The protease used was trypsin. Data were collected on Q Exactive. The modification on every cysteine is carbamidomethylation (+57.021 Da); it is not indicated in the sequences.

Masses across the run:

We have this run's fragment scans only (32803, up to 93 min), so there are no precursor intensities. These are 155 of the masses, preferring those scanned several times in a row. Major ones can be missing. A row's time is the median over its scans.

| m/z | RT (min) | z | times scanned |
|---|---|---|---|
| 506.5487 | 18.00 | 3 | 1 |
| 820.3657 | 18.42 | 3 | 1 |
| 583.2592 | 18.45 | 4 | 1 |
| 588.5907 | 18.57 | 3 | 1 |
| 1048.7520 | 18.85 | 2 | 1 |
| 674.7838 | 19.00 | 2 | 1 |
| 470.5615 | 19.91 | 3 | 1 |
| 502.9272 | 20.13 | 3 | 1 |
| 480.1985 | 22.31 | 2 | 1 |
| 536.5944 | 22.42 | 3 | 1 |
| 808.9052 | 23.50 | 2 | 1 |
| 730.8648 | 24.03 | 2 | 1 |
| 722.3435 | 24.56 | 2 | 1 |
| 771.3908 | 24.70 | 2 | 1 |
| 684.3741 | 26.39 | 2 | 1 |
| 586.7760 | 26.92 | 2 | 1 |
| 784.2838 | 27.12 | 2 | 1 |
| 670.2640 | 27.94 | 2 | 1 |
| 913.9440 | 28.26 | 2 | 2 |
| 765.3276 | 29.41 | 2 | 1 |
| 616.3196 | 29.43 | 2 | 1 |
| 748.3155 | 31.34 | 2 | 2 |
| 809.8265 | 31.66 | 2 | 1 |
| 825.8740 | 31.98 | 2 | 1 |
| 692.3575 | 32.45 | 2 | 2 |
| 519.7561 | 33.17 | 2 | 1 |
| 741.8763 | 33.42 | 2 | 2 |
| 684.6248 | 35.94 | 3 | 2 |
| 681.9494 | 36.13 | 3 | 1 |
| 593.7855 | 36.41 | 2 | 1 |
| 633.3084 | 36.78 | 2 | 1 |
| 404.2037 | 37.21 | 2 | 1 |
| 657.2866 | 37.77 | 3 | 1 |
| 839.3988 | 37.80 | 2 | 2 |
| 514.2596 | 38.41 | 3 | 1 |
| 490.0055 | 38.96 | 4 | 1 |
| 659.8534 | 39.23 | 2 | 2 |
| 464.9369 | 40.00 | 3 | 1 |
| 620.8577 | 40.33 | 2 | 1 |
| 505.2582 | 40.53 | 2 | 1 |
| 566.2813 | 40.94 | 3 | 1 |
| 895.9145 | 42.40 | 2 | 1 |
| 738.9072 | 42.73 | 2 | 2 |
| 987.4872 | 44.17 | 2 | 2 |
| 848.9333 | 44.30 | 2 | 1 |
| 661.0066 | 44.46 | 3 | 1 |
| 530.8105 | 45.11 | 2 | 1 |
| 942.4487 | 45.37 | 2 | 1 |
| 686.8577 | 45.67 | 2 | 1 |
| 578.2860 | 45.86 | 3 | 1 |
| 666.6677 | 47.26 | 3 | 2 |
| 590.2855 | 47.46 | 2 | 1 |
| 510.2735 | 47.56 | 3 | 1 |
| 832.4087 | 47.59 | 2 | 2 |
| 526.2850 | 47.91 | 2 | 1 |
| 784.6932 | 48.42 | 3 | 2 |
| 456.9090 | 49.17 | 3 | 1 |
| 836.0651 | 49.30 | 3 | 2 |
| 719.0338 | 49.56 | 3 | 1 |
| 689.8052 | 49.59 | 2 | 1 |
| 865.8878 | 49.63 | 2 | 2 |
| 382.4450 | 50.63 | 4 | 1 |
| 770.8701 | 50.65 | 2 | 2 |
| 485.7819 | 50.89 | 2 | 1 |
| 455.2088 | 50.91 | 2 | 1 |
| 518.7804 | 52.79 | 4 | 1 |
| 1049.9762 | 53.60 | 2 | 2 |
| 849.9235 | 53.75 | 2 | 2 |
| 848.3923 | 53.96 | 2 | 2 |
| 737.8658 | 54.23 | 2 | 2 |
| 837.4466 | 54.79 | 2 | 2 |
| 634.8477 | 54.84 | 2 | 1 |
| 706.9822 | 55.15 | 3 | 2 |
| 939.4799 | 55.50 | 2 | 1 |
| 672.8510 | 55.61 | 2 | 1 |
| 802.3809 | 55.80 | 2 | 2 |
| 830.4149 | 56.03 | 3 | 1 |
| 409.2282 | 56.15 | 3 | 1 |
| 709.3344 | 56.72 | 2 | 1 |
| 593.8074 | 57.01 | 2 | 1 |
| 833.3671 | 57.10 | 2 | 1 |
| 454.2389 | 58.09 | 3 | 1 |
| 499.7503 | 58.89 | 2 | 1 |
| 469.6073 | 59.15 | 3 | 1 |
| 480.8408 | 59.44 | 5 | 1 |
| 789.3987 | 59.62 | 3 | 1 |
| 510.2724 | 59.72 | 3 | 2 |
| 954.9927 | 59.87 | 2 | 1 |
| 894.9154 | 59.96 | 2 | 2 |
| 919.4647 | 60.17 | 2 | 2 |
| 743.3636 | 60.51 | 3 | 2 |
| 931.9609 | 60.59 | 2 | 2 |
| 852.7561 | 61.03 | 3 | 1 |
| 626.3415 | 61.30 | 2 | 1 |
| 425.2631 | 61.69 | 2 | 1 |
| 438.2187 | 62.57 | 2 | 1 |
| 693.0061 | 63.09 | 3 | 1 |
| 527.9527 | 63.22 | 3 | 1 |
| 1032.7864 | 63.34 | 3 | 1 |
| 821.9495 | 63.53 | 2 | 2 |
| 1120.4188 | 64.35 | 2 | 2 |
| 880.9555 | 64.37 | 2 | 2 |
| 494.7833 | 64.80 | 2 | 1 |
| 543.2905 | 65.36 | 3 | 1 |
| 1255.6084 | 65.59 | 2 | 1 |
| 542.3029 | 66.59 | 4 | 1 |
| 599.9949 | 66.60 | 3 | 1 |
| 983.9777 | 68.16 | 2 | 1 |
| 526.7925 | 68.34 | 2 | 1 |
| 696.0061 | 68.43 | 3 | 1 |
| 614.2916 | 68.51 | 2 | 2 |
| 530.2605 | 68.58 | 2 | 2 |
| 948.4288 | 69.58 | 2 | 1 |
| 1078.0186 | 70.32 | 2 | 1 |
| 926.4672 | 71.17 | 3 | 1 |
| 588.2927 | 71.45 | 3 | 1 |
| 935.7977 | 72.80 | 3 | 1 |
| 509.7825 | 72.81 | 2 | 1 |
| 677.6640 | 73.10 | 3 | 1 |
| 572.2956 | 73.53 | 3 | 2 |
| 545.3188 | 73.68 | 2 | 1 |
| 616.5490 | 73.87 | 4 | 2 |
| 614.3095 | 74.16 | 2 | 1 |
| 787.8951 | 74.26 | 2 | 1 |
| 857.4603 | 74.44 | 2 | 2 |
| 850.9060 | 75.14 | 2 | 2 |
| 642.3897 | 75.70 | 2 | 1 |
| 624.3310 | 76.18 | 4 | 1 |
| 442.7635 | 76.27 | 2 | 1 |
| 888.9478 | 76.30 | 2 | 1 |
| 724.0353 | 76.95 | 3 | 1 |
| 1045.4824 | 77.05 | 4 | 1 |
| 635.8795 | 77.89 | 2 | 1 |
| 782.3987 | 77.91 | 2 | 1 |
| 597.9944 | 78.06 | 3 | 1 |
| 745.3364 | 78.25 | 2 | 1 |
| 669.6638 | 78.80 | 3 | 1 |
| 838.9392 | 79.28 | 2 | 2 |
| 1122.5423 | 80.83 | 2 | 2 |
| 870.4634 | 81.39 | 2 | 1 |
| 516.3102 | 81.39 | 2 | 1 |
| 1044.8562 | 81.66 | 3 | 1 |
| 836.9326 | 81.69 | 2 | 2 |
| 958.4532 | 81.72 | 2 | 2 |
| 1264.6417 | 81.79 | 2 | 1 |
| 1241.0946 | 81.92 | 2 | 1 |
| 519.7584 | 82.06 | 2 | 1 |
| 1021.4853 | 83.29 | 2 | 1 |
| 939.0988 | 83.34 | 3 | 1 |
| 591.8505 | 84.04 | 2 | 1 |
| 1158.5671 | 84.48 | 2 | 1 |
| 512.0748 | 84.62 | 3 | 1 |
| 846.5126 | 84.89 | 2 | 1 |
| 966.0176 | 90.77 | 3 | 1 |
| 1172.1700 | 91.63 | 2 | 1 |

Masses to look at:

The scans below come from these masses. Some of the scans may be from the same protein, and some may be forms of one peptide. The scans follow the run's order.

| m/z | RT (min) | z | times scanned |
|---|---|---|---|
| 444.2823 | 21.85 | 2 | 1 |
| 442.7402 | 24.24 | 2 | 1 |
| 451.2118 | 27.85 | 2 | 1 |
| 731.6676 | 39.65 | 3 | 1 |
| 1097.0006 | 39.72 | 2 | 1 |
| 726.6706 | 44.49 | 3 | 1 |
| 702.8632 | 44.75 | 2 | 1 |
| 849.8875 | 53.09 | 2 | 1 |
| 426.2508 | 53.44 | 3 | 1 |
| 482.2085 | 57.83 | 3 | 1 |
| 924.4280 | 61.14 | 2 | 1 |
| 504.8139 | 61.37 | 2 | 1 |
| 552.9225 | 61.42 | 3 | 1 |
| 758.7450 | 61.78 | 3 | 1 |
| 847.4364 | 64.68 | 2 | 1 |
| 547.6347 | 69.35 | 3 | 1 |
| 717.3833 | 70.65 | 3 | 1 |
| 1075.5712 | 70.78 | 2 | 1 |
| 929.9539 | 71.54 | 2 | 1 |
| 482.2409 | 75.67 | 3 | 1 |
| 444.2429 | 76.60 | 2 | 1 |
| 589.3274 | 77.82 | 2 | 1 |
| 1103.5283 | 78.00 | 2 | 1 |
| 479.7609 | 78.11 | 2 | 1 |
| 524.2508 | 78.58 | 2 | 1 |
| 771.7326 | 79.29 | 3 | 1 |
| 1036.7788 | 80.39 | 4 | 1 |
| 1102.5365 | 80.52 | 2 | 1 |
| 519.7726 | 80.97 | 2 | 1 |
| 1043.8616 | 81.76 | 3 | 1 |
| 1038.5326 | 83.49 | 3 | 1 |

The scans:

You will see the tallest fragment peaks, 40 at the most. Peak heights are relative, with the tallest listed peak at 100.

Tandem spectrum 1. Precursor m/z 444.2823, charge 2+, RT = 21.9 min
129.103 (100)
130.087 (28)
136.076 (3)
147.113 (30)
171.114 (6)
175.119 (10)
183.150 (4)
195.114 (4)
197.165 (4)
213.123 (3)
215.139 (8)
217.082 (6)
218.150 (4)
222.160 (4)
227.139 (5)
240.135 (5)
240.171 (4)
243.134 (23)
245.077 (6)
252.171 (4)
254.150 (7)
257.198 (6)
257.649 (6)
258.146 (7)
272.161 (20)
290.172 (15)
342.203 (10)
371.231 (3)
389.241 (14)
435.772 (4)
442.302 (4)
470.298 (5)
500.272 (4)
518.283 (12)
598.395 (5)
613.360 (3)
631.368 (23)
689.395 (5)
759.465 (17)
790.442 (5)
Rank 1: KKLEEIK, probability 0.60 / KLKEEIK, probability 0.10 / none of these, probability 0.30
The order of two neighbouring residues is in doubt.
Marked peaks under the best match: 129.103 (y1-H2O), 130.087 (y1-NH3), 147.113 (y1), 240.171 (b2-NH3), 257.198 (b2), 371.231 (b6^2+), 389.241 (y3), 435.772 (precursor-NH3^2+), 500.272 (y4-H2O), 518.283 (y4), 613.360 (y5-H2O), 631.368 (y5), 759.465 (y6)

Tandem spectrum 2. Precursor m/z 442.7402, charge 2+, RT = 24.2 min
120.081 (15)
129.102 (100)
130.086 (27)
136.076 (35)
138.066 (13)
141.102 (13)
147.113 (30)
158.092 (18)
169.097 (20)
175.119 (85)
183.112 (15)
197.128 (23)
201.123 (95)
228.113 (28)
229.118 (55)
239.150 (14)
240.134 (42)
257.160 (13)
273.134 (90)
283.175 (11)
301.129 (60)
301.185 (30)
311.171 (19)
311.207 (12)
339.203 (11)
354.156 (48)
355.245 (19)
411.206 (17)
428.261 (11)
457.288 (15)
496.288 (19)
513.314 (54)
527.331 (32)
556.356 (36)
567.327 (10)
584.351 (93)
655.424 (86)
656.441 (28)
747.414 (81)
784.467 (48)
Rank 1: HYNVPVR, probability 0.90
Marked peaks: 136.076 (imm Y), 158.092 (y1-NH3), 175.119 (y1), 257.160 (y2-NH3), 273.134 (a2), 301.129 (b2), 311.171 (internal NVP), 567.327 (y5-NH3), 584.351 (y5), 747.414 (y6)
Likely interfering peptide: VEVVRPGK (2+, m/z 442.27): 147.113 (y1), 229.118 (b2), 301.185 (y3), 457.288 (y4), 556.356 (y5), 655.424 (y6), 784.467 (y7)

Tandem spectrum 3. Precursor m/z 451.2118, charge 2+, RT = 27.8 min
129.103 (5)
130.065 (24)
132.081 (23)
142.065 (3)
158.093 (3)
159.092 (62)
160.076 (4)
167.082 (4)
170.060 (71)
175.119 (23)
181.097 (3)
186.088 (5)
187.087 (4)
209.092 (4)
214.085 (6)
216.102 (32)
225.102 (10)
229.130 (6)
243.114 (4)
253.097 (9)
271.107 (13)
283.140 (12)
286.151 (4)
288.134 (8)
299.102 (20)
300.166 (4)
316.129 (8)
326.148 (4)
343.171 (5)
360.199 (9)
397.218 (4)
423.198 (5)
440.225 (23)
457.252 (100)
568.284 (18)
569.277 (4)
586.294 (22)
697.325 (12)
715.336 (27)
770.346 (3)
Rank 1: WEEPGQR, probability 0.99
Marked peaks: 158.093 (y1-NH3), 159.092 (imm W), 175.119 (y1), 186.088 (internal GQ), 229.130 (y4^2+), 283.140 (internal PGQ), 286.151 (y2-NH3), 288.134 (a2), 316.129 (b2), 343.171 (y3-NH3), 360.199 (y3), 440.225 (y4-NH3), 457.252 (y4), 568.284 (y5-H2O), 586.294 (y5), 697.325 (y6-H2O), 715.336 (y6)

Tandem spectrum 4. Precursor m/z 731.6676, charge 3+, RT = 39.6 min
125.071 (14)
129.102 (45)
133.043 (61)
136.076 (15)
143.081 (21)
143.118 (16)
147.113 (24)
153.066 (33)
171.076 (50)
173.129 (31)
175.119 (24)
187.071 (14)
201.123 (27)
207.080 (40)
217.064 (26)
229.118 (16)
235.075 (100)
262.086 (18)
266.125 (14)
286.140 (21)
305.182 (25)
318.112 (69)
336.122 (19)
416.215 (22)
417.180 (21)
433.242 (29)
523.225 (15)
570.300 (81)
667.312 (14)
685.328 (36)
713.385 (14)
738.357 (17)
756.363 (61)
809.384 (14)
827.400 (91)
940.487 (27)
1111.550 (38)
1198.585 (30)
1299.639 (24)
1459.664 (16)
Rank 1: M[Oxidation]STVEGICTSGNLAADHQGTK, probability 0.99
Marked peaks: 129.102 (y1-H2O), 133.043 (imm C(cam)), 143.081 (internal AA), 147.113 (y1), 171.076 (b2-CH4SO), 173.129 (internal TV-CO), 187.071 (internal EG), 201.123 (internal TV), 207.080 (a2), 217.064 (b2-H2O), 229.118 (internal VE), 235.075 (b2), 262.086 (internal CT), 266.125 (internal HQ), 286.140 (internal VEG), 305.182 (y3), 318.112 (b3-H2O), 336.122 (b3), 416.215 (y4-NH3), 417.180 (b4-H2O), 433.242 (y4), 570.300 (y5), 667.312 (y6-H2O), 685.328 (y6), 738.357 (y7-H2O), 756.363 (y7), 809.384 (y8-H2O), 827.400 (y8), 940.487 (y9), 1111.550 (y11), 1198.585 (y12), 1299.639 (y13), 1459.664 (y14)

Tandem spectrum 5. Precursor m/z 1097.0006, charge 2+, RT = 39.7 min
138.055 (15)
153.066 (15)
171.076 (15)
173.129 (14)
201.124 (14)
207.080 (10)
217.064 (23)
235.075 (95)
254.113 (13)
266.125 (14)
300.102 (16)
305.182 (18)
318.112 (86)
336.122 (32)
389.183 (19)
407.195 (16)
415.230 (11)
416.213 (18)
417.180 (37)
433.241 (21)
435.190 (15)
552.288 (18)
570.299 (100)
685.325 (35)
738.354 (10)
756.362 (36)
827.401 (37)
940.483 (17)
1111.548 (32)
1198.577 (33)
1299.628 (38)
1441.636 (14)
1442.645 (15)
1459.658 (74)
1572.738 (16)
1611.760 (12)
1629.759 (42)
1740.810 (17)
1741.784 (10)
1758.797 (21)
Same neutral mass as scan 4, in a different charge state and at about the same time. Recurring here: scan 4's y6, y7, y8, y9, y11, y12, y13 and y14.
Rank 1: M[Oxidation]STVEGICTSGNLAADHQGTK, probability 0.99
Marked peaks: 171.076 (b2-CH4SO), 173.129 (internal TV-CO), 201.124 (internal TV), 207.080 (a2), 217.064 (b2-H2O), 235.075 (b2), 266.125 (internal HQ), 305.182 (y3), 318.112 (b3-H2O), 336.122 (b3), 407.195 (a4), 415.230 (y4-H2O), 416.213 (y4-NH3), 417.180 (b4-H2O), 433.241 (y4), 435.190 (b4), 552.288 (y5-H2O), 570.299 (y5), 685.325 (y6), 738.354 (y7-H2O), 756.362 (y7), 827.401 (y8), 940.483 (y9), 1111.548 (y11), 1198.577 (y12), 1299.628 (y13), 1441.636 (y14-H2O), 1442.645 (y14-H2O 13C), 1459.658 (y14), 1572.738 (y15), 1611.760 (y16-H2O), 1629.759 (y16), 1741.784 (y17-NH3), 1758.797 (y17)

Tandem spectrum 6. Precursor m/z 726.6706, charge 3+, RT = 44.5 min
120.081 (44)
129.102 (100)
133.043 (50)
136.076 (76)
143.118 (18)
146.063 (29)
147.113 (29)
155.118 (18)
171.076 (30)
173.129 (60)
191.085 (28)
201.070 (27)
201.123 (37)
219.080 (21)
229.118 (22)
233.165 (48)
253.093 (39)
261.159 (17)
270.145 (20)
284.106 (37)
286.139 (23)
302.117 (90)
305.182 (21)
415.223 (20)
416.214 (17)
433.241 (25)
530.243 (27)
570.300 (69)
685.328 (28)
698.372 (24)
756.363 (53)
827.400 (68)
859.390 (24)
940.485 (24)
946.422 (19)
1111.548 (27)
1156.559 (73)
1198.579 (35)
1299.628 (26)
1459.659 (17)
Rank 1: MSTVEGICTSGNLAADHQGTK at M+1, probability 0.99
Marked peaks: 129.102 (y1-H2O), 133.043 (imm C(cam)), 147.113 (y1), 173.129 (internal TV-CO), 191.085 (a2), 201.070 (b2-H2O), 201.123 (internal TV), 219.080 (b2), 229.118 (internal VE), 253.093 (internal DH), 286.139 (internal VEG), 302.117 (b3-H2O), 305.182 (y3), 416.214 (y4-NH3), 433.241 (y4), 570.300 (y5), 685.328 (y6), 756.363 (y7), 827.400 (y8), 940.485 (y9), 1111.548 (y11), 1198.579 (y12), 1299.628 (y13), 1459.659 (y14)

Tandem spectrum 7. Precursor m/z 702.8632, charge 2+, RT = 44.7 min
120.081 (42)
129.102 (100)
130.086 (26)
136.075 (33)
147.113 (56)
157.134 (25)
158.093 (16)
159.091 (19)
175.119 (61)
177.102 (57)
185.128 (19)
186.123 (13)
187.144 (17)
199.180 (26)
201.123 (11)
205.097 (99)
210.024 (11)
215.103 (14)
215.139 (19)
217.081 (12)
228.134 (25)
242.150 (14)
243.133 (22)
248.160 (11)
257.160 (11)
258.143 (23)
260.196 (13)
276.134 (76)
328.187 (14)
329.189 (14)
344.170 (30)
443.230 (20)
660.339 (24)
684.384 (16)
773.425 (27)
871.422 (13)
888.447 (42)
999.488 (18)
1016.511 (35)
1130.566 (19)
Rank 1: GFALQDINRDQK, probability 0.99
Marked peaks: 120.081 (imm F), 129.102 (y1-H2O), 130.086 (y1-NH3), 147.113 (y1), 157.134 (internal AL-CO), 177.102 (a2), 185.128 (internal AL), 205.097 (b2), 228.134 (internal IN), 242.150 (internal LQ), 257.160 (y2-H2O), 258.143 (y2-NH3), 276.134 (b3), 660.339 (y5), 773.425 (y6), 871.422 (y7-NH3), 888.447 (y7), 999.488 (y8-NH3), 1016.511 (y8), 1130.566 (b10)

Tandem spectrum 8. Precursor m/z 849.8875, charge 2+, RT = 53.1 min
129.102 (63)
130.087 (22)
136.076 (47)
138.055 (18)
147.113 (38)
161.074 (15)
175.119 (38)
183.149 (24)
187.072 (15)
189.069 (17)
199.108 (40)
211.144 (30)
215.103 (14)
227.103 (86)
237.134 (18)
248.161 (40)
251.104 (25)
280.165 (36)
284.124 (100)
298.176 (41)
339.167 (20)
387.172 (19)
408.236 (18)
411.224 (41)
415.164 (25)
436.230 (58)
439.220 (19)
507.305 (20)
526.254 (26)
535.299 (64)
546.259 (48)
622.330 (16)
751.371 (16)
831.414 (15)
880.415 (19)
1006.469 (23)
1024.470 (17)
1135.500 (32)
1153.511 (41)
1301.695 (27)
Rank 1: AQVHVSEEGSEPEGML, probability 0.90
Marked peaks: 284.124 (internal PEG), 408.236 (a4), 415.164 (internal PEGM), 436.230 (b4), 507.305 (a5), 535.299 (b5), 546.259 (y5), 622.330 (b6), 751.371 (b7), 880.415 (b8), 1024.470 (b10), 1135.500 (b11-H2O), 1153.511 (b11)

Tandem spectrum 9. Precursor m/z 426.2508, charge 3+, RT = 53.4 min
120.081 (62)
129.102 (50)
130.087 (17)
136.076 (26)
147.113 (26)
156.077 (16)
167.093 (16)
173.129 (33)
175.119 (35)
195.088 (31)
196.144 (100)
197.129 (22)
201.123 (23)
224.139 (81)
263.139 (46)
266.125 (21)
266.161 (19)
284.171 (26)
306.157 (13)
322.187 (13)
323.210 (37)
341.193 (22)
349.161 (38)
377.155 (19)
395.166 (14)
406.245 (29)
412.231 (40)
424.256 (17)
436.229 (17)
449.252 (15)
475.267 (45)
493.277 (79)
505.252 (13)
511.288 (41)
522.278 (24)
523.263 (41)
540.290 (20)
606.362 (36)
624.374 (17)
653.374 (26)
Rank 1: QIVT[Dehydrated]SLLQAGHK, probability 0.70 / QIVTS[Dehydrated]LLQAGHK, probability 0.10 / none of these, probability 0.20
The fragments leave the site open.
Marked peaks under the best match: 129.102 (y1-H2O), 130.087 (y1-NH3), 147.113 (y1), 167.093 (internal GH-CO), 173.129 (internal SL-CO), 195.088 (internal GH), 201.123 (internal SL), 224.139 (b2-H2O), 266.125 (internal AGH), 266.161 (y2-H2O), 284.171 (y2), 323.210 (b3-H2O), 341.193 (y3), 406.245 (b4-H2O), 412.231 (y4), 424.256 (b4), 493.277 (b5-H2O), 511.288 (b5), 523.263 (y5-NH3), 540.290 (y5), 606.362 (b6-H2O), 624.374 (b6), 653.374 (y6)

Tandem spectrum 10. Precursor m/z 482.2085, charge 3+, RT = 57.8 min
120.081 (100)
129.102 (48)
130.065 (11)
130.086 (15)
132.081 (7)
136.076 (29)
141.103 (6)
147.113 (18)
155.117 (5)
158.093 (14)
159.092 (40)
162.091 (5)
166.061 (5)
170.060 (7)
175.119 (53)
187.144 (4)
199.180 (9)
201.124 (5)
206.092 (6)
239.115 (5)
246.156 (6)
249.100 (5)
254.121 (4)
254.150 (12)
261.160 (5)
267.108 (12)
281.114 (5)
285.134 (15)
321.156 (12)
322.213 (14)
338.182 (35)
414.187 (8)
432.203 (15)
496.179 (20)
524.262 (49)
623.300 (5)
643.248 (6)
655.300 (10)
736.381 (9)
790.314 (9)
Rank 1: FFHENDMWYR, probability 0.99
Marked peaks: 120.081 (imm F), 136.076 (imm Y), 158.093 (y1-NH3), 159.092 (imm W), 175.119 (y1), 239.115 (internal HE-CO), 249.100 (internal HE-H2O), 254.121 (y3-NH3^2+), 267.108 (internal HE), 285.134 (internal FH), 321.156 (y2-NH3), 338.182 (y2), 432.203 (b3), 496.179 (internal HEND), 524.262 (y3), 655.300 (y4), 790.314 (b6)

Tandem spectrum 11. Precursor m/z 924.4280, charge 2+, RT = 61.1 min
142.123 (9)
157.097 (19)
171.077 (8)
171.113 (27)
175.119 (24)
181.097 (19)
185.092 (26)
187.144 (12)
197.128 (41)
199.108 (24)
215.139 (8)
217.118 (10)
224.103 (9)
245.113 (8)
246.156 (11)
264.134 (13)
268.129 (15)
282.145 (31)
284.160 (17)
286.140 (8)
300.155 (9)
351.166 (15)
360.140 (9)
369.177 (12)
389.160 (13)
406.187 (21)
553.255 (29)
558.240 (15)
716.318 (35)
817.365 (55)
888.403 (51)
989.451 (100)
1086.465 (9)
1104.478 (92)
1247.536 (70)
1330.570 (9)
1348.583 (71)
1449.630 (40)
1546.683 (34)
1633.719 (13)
Rank 1: ITTPTTEDTATYFCAR, probability 0.99
Marked peaks: 171.113 (internal TP-CO), 175.119 (y1), 181.097 (internal TP-H2O), 187.144 (a2), 197.128 (b2-H2O), 199.108 (internal TP), 215.139 (b2), 246.156 (y2), 282.145 (internal TTP-H2O), 300.155 (internal TTP), 389.160 (y3-NH3), 406.187 (y3), 553.255 (y4), 716.318 (y5), 817.365 (y6), 888.403 (y7), 989.451 (y8), 1086.465 (y9-H2O), 1104.478 (y9), 1633.719 (y14)

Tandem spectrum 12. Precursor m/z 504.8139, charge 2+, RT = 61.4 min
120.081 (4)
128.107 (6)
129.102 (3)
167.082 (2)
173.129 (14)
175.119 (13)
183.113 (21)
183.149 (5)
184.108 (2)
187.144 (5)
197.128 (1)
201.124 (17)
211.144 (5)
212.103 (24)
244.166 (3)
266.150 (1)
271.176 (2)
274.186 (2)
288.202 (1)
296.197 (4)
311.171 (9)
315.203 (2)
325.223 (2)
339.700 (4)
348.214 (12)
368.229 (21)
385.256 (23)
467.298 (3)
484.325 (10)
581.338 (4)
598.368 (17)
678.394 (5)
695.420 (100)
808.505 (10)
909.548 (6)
Rank 1: VTIPNVPIR, probability 0.99
Marked peaks: 173.129 (a2), 175.119 (y1), 183.113 (b2-H2O), 183.149 (internal IP-CO), 184.108 (internal PN-CO), 197.128 (internal VP), 201.124 (b2), 211.144 (internal IP), 212.103 (internal PN), 271.176 (y2-NH3), 288.202 (y2), 296.197 (b3-H2O), 311.171 (internal PNV), 339.700 (y6-NH3^2+), 348.214 (y6^2+), 368.229 (y3-NH3), 385.256 (y3), 467.298 (y4-NH3), 484.325 (y4), 581.338 (y5-NH3), 598.368 (y5), 678.394 (y6-NH3), 695.420 (y6), 808.505 (y7), 909.548 (y8)

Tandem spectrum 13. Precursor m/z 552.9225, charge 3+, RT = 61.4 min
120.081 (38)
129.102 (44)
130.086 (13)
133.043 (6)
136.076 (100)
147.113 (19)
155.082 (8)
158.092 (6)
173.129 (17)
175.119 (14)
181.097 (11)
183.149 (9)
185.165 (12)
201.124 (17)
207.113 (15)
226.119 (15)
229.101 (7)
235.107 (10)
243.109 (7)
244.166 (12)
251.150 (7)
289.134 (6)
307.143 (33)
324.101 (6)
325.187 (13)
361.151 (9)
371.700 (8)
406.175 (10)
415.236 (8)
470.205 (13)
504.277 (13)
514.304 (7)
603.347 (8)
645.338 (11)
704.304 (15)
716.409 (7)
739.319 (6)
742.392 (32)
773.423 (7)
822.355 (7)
Rank 1: N[Deamidated]GMLHGQTISFYCK, probability 0.85 / none of these, probability 0.15
Marked peaks: 120.081 (imm F), 129.102 (y1-H2O), 130.086 (y1-NH3), 133.043 (imm C(cam)), 136.076 (imm Y), 147.113 (y1), 173.129 (internal IS-CO), 201.124 (internal IS), 207.113 (internal SF-CO), 235.107 (internal SF), 251.150 (internal LH), 289.134 (y2-H2O), 307.143 (y2), 324.101 (internal YC), 470.205 (y3), 704.304 (y5), 739.319 (b7), 822.355 (b8-H2O)

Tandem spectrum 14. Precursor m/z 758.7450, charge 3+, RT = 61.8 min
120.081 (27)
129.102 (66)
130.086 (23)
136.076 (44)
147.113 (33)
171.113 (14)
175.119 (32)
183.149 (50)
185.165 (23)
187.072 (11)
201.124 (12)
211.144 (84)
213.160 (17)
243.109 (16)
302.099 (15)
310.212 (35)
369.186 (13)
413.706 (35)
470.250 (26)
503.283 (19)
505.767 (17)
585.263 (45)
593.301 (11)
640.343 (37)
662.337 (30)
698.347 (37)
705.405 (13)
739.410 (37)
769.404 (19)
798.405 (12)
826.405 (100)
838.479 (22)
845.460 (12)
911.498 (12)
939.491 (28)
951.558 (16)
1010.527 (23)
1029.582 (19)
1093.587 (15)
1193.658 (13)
Rank 1: RPDSELQLAAGNALVVHENLK, probability 0.99
Marked peaks: 129.102 (y1-H2O), 130.086 (y1-NH3), 147.113 (y1), 185.165 (internal LV-CO), 213.160 (internal LV), 243.109 (internal AGN), 369.186 (b3), 413.706 (b7^2+), 470.250 (b8^2+), 503.283 (y4), 505.767 (b9^2+), 585.263 (b5), 640.343 (y5), 662.337 (b13^2+), 698.347 (b6), 739.410 (y6), 798.405 (a7), 826.405 (b7), 838.479 (y7), 911.498 (a8), 939.491 (b8), 951.558 (y8), 1010.527 (b9), 1193.658 (y11)

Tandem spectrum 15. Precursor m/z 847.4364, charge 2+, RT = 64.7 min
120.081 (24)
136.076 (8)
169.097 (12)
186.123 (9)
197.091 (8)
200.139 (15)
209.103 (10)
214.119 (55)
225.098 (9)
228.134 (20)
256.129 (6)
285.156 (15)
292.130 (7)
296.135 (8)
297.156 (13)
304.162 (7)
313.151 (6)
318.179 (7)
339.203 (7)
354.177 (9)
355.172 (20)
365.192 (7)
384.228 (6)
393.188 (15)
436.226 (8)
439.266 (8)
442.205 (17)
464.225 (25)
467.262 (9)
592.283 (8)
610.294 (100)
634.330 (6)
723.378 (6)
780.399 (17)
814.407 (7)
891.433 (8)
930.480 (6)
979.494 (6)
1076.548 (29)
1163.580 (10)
Rank 1: VNLGFSPAQGLPASHAQ, probability 0.99
Marked peaks: 120.081 (imm F), 169.097 (internal PA), 186.123 (a2), 197.091 (b2-NH3), 200.139 (internal NL-CO), 209.103 (internal HA), 214.119 (b2), 225.098 (internal SH), 228.134 (internal NL), 256.129 (internal SPA), 285.156 (internal NLG), 292.130 (internal GFS), 296.135 (internal ASH), 297.156 (internal PAQ), 318.179 (internal LGF), 339.203 (internal GLPA), 354.177 (internal PAQG), 355.172 (y3), 384.228 (b4), 393.188 (internal PASH), 442.205 (y4), 464.225 (internal PASHA), 467.262 (internal PAQGL), 592.283 (y6-H2O), 610.294 (y6), 723.378 (y7), 780.399 (y8), 891.433 (y9-NH3), 979.494 (y10), 1076.548 (y11), 1163.580 (y12)

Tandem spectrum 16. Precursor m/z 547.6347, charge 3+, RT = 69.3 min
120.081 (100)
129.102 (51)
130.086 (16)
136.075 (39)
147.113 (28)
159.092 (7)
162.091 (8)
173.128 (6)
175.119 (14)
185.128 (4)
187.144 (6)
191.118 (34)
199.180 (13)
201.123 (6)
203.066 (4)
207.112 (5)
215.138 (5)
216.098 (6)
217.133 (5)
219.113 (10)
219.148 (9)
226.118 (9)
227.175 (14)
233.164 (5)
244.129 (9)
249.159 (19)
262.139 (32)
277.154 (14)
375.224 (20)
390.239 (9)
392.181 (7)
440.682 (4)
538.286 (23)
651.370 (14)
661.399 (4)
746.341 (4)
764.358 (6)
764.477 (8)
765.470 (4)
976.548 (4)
Rank 1: AFSNKN[Deamidated]TLIIYLDK, probability 0.50 / AFSN[Deamidated]KNTLIIYLDK, probability 0.45
The fragments leave the site open.
Marked peaks under the best match: 120.081 (imm F), 129.102 (y1-H2O), 130.086 (y1-NH3), 136.075 (imm Y), 147.113 (y1), 187.144 (internal TL-CO), 191.118 (a2), 199.180 (internal LI-CO), 215.138 (internal TL), 219.113 (b2), 227.175 (internal LI), 244.129 (y2-H2O), 249.159 (internal IY-CO), 262.139 (y2), 277.154 (internal IY), 375.224 (y3), 390.239 (internal IIY), 392.181 (internal YLD), 538.286 (y4), 651.370 (y5), 746.341 (b7-H2O), 764.358 (b7)

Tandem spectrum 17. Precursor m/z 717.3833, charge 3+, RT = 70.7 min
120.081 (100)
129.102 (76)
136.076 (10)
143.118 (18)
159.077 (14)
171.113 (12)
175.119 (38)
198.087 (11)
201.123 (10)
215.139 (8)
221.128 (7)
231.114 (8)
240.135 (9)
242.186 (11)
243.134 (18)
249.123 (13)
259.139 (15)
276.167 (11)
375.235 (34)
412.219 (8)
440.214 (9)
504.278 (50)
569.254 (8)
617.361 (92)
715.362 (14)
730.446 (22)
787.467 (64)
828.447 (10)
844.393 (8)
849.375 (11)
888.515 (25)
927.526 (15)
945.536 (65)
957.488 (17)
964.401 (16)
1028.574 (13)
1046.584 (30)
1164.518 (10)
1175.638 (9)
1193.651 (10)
Rank 1: IKEEGTGLEFTGTGIIEVTR, probability 0.99
Marked peaks: 120.081 (imm F), 143.118 (internal GL-CO), 159.077 (internal GT), 171.113 (internal GL), 175.119 (y1), 201.123 (internal VT), 215.139 (internal LE-CO), 221.128 (internal FT-CO), 231.114 (internal FT-H2O), 242.186 (b2), 243.134 (internal LE), 249.123 (internal FT), 259.139 (y2-NH3), 276.167 (y2), 375.235 (y3), 504.278 (y4), 617.361 (y5), 715.362 (b7), 730.446 (y6), 787.467 (y7), 828.447 (b8), 888.515 (y8), 927.526 (y9-H2O), 945.536 (y9), 957.488 (b9), 1028.574 (y10-H2O), 1046.584 (y10), 1175.638 (y11-H2O), 1193.651 (y11)

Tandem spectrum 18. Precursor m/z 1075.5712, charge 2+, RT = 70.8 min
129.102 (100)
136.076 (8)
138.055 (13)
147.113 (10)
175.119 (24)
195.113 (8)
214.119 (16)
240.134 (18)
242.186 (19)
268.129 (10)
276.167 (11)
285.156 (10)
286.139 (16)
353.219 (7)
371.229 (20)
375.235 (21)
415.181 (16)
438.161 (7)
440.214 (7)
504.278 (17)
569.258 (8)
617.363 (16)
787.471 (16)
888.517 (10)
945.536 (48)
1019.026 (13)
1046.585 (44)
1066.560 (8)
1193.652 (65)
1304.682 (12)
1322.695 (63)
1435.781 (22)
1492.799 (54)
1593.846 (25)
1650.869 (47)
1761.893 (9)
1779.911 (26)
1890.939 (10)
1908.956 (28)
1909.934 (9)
The same neutral mass as scan 17, at another charge and at about the same time. Shared peaks include scan 17's y3, y4, y5, y7, y8, y9, y10 and y11.
Rank 1: IKEEGTGLEFTGTGIIEVTR, probability 0.99
Marked peaks: 175.119 (y1), 242.186 (b2), 276.167 (y2), 353.219 (b3-H2O), 371.229 (b3), 375.235 (y3), 504.278 (y4), 617.363 (y5), 787.471 (y7), 888.517 (y8), 945.536 (y9), 1019.026 (y19^2+), 1046.585 (y10), 1066.560 (precursor-H2O^2+), 1193.652 (y11), 1304.682 (y12-H2O), 1322.695 (y12), 1435.781 (y13), 1492.799 (y14), 1593.846 (y15), 1650.869 (y16), 1761.893 (y17-H2O), 1779.911 (y17), 1890.939 (y18-H2O), 1908.956 (y18)

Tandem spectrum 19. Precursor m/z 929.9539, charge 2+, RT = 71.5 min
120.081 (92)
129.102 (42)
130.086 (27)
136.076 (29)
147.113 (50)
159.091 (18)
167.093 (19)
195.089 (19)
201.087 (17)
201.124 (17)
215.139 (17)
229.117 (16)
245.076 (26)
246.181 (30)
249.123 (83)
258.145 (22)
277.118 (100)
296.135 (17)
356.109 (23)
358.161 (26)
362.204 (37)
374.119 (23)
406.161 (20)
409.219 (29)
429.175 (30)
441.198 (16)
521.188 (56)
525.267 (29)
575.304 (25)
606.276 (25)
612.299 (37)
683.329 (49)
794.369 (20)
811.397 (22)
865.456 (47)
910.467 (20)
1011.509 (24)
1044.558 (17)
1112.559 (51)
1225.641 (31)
Rank 1: FEEDIITTVQASYSQK, probability 0.99
Marked peaks: 120.081 (imm F), 129.102 (y1-H2O), 130.086 (y1-NH3), 136.076 (imm Y), 147.113 (y1), 201.124 (internal TV), 215.139 (internal IT), 229.117 (internal DI), 245.076 (internal ED), 249.123 (a2), 258.145 (y2-NH3), 277.118 (b2), 356.109 (internal EED-H2O), 358.161 (internal EDI), 362.204 (y3), 374.119 (internal EED), 406.161 (b3), 521.188 (b4), 525.267 (y4), 612.299 (y5), 683.329 (y6), 794.369 (y7-NH3), 811.397 (y7), 910.467 (y8), 1011.509 (y9), 1112.559 (y10), 1225.641 (y11)

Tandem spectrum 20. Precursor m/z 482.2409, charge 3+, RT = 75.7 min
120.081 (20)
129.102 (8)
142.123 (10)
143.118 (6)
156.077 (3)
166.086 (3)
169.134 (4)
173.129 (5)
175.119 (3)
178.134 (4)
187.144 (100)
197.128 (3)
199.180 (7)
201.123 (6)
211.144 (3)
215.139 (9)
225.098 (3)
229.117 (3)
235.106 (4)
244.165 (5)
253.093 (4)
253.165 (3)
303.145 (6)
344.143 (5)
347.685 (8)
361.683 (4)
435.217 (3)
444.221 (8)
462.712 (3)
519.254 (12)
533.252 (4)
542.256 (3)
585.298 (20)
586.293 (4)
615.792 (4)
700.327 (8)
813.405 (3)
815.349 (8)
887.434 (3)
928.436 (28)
Rank 1: TILDDLRAEDHF, probability 0.65 / none of these, probability 0.35
Marked peaks: 120.081 (imm F), 166.086 (y1), 187.144 (a2), 197.128 (b2-H2O), 201.123 (internal LD-CO), 215.139 (b2), 225.098 (internal DH-CO), 229.117 (internal LD), 253.093 (internal DH), 303.145 (y2), 344.143 (internal LDD), 435.217 (y7-H2O^2+), 444.221 (y7^2+), 615.792 (y10^2+), 887.434 (y7)

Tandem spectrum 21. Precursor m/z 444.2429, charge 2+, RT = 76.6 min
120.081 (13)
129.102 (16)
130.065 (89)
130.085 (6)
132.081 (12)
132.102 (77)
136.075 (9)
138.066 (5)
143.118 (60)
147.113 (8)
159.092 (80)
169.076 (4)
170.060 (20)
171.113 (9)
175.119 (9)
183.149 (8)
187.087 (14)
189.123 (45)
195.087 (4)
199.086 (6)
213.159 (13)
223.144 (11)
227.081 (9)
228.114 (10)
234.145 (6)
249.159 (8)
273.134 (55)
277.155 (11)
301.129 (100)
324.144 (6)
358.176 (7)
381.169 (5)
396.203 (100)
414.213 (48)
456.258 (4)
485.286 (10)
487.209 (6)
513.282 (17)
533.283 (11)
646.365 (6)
Rank 1: HYLVWGL, probability 0.98
Marked peaks: 132.102 (y1), 136.075 (imm Y), 159.092 (imm W), 171.113 (y2-H2O), 189.123 (y2), 213.159 (internal LV), 249.159 (internal YL-CO), 273.134 (a2), 277.155 (internal YL), 301.129 (b2), 396.203 (b3-H2O), 414.213 (b3), 456.258 (y4-H2O), 485.286 (a4), 513.282 (b4)

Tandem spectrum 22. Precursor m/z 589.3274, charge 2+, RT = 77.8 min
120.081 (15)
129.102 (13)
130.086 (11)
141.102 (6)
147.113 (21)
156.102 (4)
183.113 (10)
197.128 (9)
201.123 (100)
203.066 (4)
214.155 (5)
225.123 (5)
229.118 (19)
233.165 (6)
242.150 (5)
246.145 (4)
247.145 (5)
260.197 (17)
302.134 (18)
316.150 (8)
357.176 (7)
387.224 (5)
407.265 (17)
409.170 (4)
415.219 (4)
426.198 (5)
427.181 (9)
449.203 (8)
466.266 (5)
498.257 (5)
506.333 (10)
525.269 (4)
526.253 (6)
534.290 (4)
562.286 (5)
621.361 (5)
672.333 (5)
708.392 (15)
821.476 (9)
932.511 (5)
Rank 1: DLQLSDVFLK, probability 0.99
Marked peaks: 120.081 (imm F), 129.102 (y1-H2O), 130.086 (y1-NH3), 147.113 (y1), 201.123 (a2), 203.066 (internal SD), 214.155 (internal LQ-CO), 229.118 (b2), 242.150 (internal LQ), 247.145 (internal VF), 260.197 (y2), 302.134 (internal SDV), 316.150 (internal LSD), 357.176 (b3), 407.265 (y3), 415.219 (internal LSDV), 449.203 (internal SDVF), 466.266 (y8-H2O^2+), 506.333 (y4), 621.361 (y5), 708.392 (y6), 821.476 (y7), 932.511 (y8-NH3)

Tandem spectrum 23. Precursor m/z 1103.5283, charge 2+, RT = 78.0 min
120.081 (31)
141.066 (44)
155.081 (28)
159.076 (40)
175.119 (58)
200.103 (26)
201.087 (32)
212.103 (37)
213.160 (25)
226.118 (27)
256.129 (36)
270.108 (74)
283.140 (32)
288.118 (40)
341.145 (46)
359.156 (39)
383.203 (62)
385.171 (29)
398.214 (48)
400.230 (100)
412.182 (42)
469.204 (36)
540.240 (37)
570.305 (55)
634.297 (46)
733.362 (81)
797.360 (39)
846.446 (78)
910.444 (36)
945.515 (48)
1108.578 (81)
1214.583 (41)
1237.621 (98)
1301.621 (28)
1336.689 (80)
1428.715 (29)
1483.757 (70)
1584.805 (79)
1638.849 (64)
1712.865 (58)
Rank 1: GTEAAGATFVEYVLYSM[Oxidation]PQR, probability 0.90
Marked peaks: 120.081 (imm F), 141.066 (b2-H2O), 159.076 (b2), 175.119 (y1), 200.103 (internal AAG), 201.087 (internal EA), 213.160 (internal VL), 226.118 (internal PQ), 270.108 (b3-H2O), 288.118 (b3), 341.145 (b4-H2O), 359.156 (b4), 383.203 (y3-NH3), 400.230 (y3), 412.182 (b5-H2O), 469.204 (b6-H2O), 540.240 (b7-H2O), 634.297 (y5), 733.362 (y6-CH4SO), 797.360 (y6), 846.446 (y7-CH4SO), 910.444 (y7), 945.515 (y8-CH4SO), 1108.578 (y9-CH4SO), 1237.621 (y10-CH4SO), 1301.621 (y10), 1336.689 (y11-CH4SO), 1483.757 (y12-CH4SO), 1584.805 (y13-CH4SO), 1712.865 (y15-CH4SO)

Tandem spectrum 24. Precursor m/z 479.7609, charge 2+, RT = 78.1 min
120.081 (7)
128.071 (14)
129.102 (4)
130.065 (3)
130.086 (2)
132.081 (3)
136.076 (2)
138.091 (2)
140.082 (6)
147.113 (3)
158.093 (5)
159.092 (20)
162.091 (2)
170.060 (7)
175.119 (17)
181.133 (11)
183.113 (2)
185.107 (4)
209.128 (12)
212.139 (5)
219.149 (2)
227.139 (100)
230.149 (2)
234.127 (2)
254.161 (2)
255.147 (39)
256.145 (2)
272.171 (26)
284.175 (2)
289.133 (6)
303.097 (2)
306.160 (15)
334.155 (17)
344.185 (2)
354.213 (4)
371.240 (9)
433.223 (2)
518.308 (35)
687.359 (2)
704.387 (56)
Rank 1: KEGLCVPR, probability 0.30 / none of these, probability 0.70
Marked peaks: 158.093 (y1-NH3), 175.119 (y1), 230.149 (a2), 254.161 (y2-H2O), 255.147 (y2-NH3), 272.171 (y2), 354.213 (y3-NH3), 371.240 (y3), 687.359 (b6)

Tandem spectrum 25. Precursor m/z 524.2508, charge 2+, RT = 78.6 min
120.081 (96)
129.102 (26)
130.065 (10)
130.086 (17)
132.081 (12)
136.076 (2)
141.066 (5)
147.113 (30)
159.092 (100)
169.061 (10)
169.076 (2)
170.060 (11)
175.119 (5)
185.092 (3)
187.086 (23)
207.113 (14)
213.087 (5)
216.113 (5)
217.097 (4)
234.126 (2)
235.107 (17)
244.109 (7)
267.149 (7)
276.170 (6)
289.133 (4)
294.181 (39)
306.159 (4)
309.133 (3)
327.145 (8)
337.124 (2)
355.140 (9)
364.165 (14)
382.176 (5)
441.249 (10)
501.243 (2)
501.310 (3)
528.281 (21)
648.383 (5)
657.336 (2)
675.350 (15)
Rank 1: EGWFSFFK, probability 0.99
Marked peaks: 120.081 (imm F), 129.102 (y1-H2O), 130.086 (y1-NH3), 147.113 (y1), 159.092 (imm W), 169.061 (b2-H2O), 207.113 (internal FS-CO), 216.113 (internal GW-CO), 217.097 (internal FS-H2O), 235.107 (internal FS), 244.109 (internal GW), 276.170 (y2-H2O), 294.181 (y2), 355.140 (b3-H2O), 364.165 (internal FSF-H2O), 382.176 (internal FSF), 441.249 (y3), 528.281 (y4), 657.336 (y5-H2O), 675.350 (y5)

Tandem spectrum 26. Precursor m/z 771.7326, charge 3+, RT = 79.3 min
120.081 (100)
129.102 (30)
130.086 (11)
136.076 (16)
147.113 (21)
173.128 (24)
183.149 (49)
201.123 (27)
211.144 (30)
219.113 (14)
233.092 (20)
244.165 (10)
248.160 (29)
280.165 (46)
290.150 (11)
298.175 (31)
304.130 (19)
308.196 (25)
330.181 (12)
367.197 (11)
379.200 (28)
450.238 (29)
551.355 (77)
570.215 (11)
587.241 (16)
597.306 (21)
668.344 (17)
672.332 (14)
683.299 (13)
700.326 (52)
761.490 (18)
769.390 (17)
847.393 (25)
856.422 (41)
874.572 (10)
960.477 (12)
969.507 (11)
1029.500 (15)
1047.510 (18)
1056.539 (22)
Rank 1: KDNDNIFLSPLSISTAFAMTK, probability 0.99
Marked peaks: 120.081 (imm F), 129.102 (y1-H2O), 130.086 (y1-NH3), 147.113 (y1), 173.128 (internal LS-CO), 183.149 (internal PL-CO), 201.123 (internal LS), 211.144 (internal PL), 219.113 (internal AF), 248.160 (y2), 280.165 (internal LSP-H2O), 290.150 (y5-H2O^2+), 298.175 (internal LSP), 304.130 (internal AMT), 379.200 (y3), 450.238 (y4), 570.215 (b5-NH3), 587.241 (b5), 597.306 (y5), 668.344 (y6), 672.332 (a6), 683.299 (b6-NH3), 700.326 (b6), 769.390 (y7), 847.393 (b7), 856.422 (y8), 960.477 (b8), 969.507 (y9), 1029.500 (b9-H2O), 1047.510 (b9), 1056.539 (y10)

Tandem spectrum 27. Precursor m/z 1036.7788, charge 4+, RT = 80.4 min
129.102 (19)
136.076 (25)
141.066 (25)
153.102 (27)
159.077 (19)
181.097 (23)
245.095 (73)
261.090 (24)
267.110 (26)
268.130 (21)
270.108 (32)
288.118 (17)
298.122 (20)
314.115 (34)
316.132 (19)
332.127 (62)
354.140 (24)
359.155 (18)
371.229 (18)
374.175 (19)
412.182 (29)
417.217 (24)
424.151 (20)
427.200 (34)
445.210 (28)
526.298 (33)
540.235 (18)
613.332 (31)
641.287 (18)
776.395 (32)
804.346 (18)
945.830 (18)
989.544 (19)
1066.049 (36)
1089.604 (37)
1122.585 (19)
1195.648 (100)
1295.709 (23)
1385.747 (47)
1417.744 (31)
Rank 1: GTEAAGATYMEIIPM[Oxidation]SLPDSITLDRPFLFVIYSHEIK at M+2, probability 0.85 / none of these, probability 0.15
Marked peaks: 129.102 (y1-H2O), 136.076 (imm Y), 141.066 (b2-H2O), 159.077 (b2), 245.095 (internal PM[Oxidation]), 261.090 (internal ME), 267.110 (internal HE), 270.108 (b3-H2O), 288.118 (b3), 314.115 (internal PM[Oxidation]S-H2O), 332.127 (internal PM[Oxidation]S), 354.140 (internal SHE), 359.155 (b4), 371.229 (y3-H2O), 374.175 (internal MEI), 412.182 (b5-H2O), 424.151 (internal YME), 445.210 (internal IPM[Oxidation]S), 526.298 (y4), 540.235 (b7-H2O), 613.332 (y5), 641.287 (b8-H2O), 776.395 (y6), 804.346 (b9-H2O), 989.544 (y16^2+), 1089.604 (y18^2+), 1195.648 (y20^2+), 1295.709 (y22^2+), 1385.747 (y24-CH4SO^2+), 1417.744 (y24^2+)

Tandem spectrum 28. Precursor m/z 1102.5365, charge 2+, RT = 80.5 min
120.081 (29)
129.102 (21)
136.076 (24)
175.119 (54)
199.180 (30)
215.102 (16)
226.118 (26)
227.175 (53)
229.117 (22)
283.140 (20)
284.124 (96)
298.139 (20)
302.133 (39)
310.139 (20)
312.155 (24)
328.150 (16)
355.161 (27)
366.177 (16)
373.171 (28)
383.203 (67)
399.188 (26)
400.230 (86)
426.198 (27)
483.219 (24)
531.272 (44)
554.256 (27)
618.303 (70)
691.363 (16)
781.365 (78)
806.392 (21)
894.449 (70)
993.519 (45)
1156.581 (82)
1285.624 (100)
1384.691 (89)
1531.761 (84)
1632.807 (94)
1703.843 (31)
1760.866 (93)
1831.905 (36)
Rank 1: GTE[Methyl]AAGATFVEYVLYSMPQR, probability 0.85 / none of these, probability 0.15
Marked peaks: 120.081 (imm F), 136.076 (imm Y), 175.119 (y1), 215.102 (internal E[Methyl]A), 226.118 (internal PQ), 229.117 (internal VE), 284.124 (b3-H2O), 302.133 (b3), 355.161 (b4-H2O), 373.171 (b4), 383.203 (y3-NH3), 400.230 (y3), 426.198 (b5-H2O), 483.219 (b6-H2O), 531.272 (y4), 554.256 (b7-H2O), 618.303 (y5), 781.365 (y6), 894.449 (y7), 993.519 (y8), 1156.581 (y9), 1285.624 (y10), 1384.691 (y11), 1531.761 (y12), 1632.807 (y13), 1703.843 (y14), 1760.866 (y15), 1831.905 (y16)

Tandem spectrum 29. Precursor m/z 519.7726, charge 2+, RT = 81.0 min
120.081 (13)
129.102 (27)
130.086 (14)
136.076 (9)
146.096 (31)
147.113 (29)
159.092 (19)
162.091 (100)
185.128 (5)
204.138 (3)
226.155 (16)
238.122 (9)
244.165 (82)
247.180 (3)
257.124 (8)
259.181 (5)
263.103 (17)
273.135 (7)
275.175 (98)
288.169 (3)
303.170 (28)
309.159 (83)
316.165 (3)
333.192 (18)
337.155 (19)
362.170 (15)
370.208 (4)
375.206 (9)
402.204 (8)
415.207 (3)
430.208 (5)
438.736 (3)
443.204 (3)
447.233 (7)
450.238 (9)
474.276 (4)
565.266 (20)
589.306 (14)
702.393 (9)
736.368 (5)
Rank 1: no peptide assigned

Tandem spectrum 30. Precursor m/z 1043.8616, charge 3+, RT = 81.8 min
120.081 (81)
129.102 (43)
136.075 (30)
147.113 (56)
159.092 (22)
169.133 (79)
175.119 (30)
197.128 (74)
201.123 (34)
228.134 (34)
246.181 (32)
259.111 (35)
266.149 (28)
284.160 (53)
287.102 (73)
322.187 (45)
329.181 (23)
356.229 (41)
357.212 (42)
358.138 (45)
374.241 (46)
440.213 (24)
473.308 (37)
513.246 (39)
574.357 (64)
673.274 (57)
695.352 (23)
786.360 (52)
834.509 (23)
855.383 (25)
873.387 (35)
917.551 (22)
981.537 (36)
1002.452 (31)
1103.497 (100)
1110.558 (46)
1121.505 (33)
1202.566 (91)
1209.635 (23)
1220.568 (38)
Rank 1: DLFHCISFTVPVSSSIEEVM[Oxidation]FLTVQVK at M+1, probability 0.99
Marked peaks: 120.081 (imm F), 129.102 (y1-H2O), 147.113 (y1), 169.133 (internal VP-CO), 197.128 (internal VP), 201.123 (a2), 228.134 (internal VQ), 246.181 (y2), 266.149 (internal PVS-H2O), 284.160 (internal PVS), 329.181 (internal TVQ), 356.229 (y3-H2O), 357.212 (y3-NH3), 374.241 (y3), 473.308 (y4), 513.246 (b4), 574.357 (y5), 673.274 (b5), 786.360 (b6), 834.509 (y7), 855.383 (b7-H2O), 873.387 (b7), 917.551 (y8-CH4SO), 981.537 (y8), 1002.452 (b8-H2O), 1103.497 (b9-H2O), 1121.505 (b9), 1202.566 (b10-H2O), 1220.568 (b10)

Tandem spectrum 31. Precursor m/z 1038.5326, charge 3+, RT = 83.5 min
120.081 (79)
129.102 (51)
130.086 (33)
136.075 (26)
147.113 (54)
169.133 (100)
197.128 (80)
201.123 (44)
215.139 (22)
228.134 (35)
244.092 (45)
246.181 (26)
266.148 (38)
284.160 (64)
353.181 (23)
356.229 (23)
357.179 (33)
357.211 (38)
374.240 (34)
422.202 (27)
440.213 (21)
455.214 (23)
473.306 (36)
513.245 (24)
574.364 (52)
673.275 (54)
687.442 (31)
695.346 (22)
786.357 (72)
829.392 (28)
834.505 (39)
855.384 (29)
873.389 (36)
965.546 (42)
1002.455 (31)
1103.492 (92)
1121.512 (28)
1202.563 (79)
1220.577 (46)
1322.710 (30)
Rank 1: DLFHCISFTVPVSSSIEEVMFLTVQVK at M+1, probability 0.99
Marked peaks: 120.081 (imm F), 129.102 (y1-H2O), 130.086 (y1-NH3), 147.113 (y1), 169.133 (internal VP-CO), 197.128 (internal VP), 201.123 (a2), 215.139 (internal LT), 228.134 (internal VQ), 246.181 (y2), 266.148 (internal PVS-H2O), 284.160 (internal PVS), 356.229 (y3-H2O), 357.211 (y3-NH3), 374.240 (y3), 473.306 (y4), 513.245 (b4), 574.364 (y5), 673.275 (b5), 687.442 (y6), 786.357 (b6), 834.505 (y7), 855.384 (b7-H2O), 873.389 (b7), 965.546 (y8), 1002.455 (b8-H2O), 1103.492 (b9-H2O), 1121.512 (b9), 1202.563 (b10-H2O), 1220.577 (b10), 1322.710 (y11)

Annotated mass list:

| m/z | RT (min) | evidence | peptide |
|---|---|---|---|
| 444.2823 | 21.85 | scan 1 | KKLEEIK (uncertain) |
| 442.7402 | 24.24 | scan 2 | HYNVPVR |
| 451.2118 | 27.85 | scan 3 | WEEPGQR |
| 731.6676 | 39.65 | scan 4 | M[Oxidation]STVEGICTSGNLAADHQGTK |
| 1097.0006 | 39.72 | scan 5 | M[Oxidation]STVEGICTSGNLAADHQGTK |
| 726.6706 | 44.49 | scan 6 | MSTVEGICTSGNLAADHQGTK at M+1 |
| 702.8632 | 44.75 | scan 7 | GFALQDINRDQK |
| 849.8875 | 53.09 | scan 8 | AQVHVSEEGSEPEGML |
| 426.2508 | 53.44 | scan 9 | QIVT[Dehydrated]SLLQAGHK (uncertain) |
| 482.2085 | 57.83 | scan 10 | FFHENDMWYR |
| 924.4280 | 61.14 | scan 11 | ITTPTTEDTATYFCAR |
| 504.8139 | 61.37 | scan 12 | VTIPNVPIR |
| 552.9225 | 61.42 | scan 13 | N[Deamidated]GMLHGQTISFYCK |
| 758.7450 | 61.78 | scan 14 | RPDSELQLAAGNALVVHENLK |
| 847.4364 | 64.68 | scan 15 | VNLGFSPAQGLPASHAQ |
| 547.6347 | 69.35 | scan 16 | AFSNKN[Deamidated]TLIIYLDK (site uncertain) |
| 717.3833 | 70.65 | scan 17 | IKEEGTGLEFTGTGIIEVTR |
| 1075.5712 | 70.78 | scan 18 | IKEEGTGLEFTGTGIIEVTR |
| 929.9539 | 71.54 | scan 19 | FEEDIITTVQASYSQK |
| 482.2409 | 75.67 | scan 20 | TILDDLRAEDHF (uncertain) |
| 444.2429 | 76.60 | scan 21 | HYLVWGL |
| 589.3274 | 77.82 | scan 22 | DLQLSDVFLK |
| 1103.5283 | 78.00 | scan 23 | GTEAAGATFVEYVLYSM[Oxidation]PQR |
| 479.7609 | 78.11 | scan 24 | KEGLCVPR (only a guess) |
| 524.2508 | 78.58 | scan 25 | EGWFSFFK |
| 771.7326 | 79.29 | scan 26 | KDNDNIFLSPLSISTAFAMTK |
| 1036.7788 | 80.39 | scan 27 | GTEAAGATYMEIIPM[Oxidation]SLPDSITLDRPFLFVIYSHEIK at M+2 |
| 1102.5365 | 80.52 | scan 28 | GTE[Methyl]AAGATFVEYVLYSMPQR |
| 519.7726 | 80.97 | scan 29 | unknown |
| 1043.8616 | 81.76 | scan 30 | DLFHCISFTVPVSSSIEEVM[Oxidation]FLTVQVK at M+1 |
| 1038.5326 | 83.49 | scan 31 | DLFHCISFTVPVSSSIEEVMFLTVQVK at M+1 |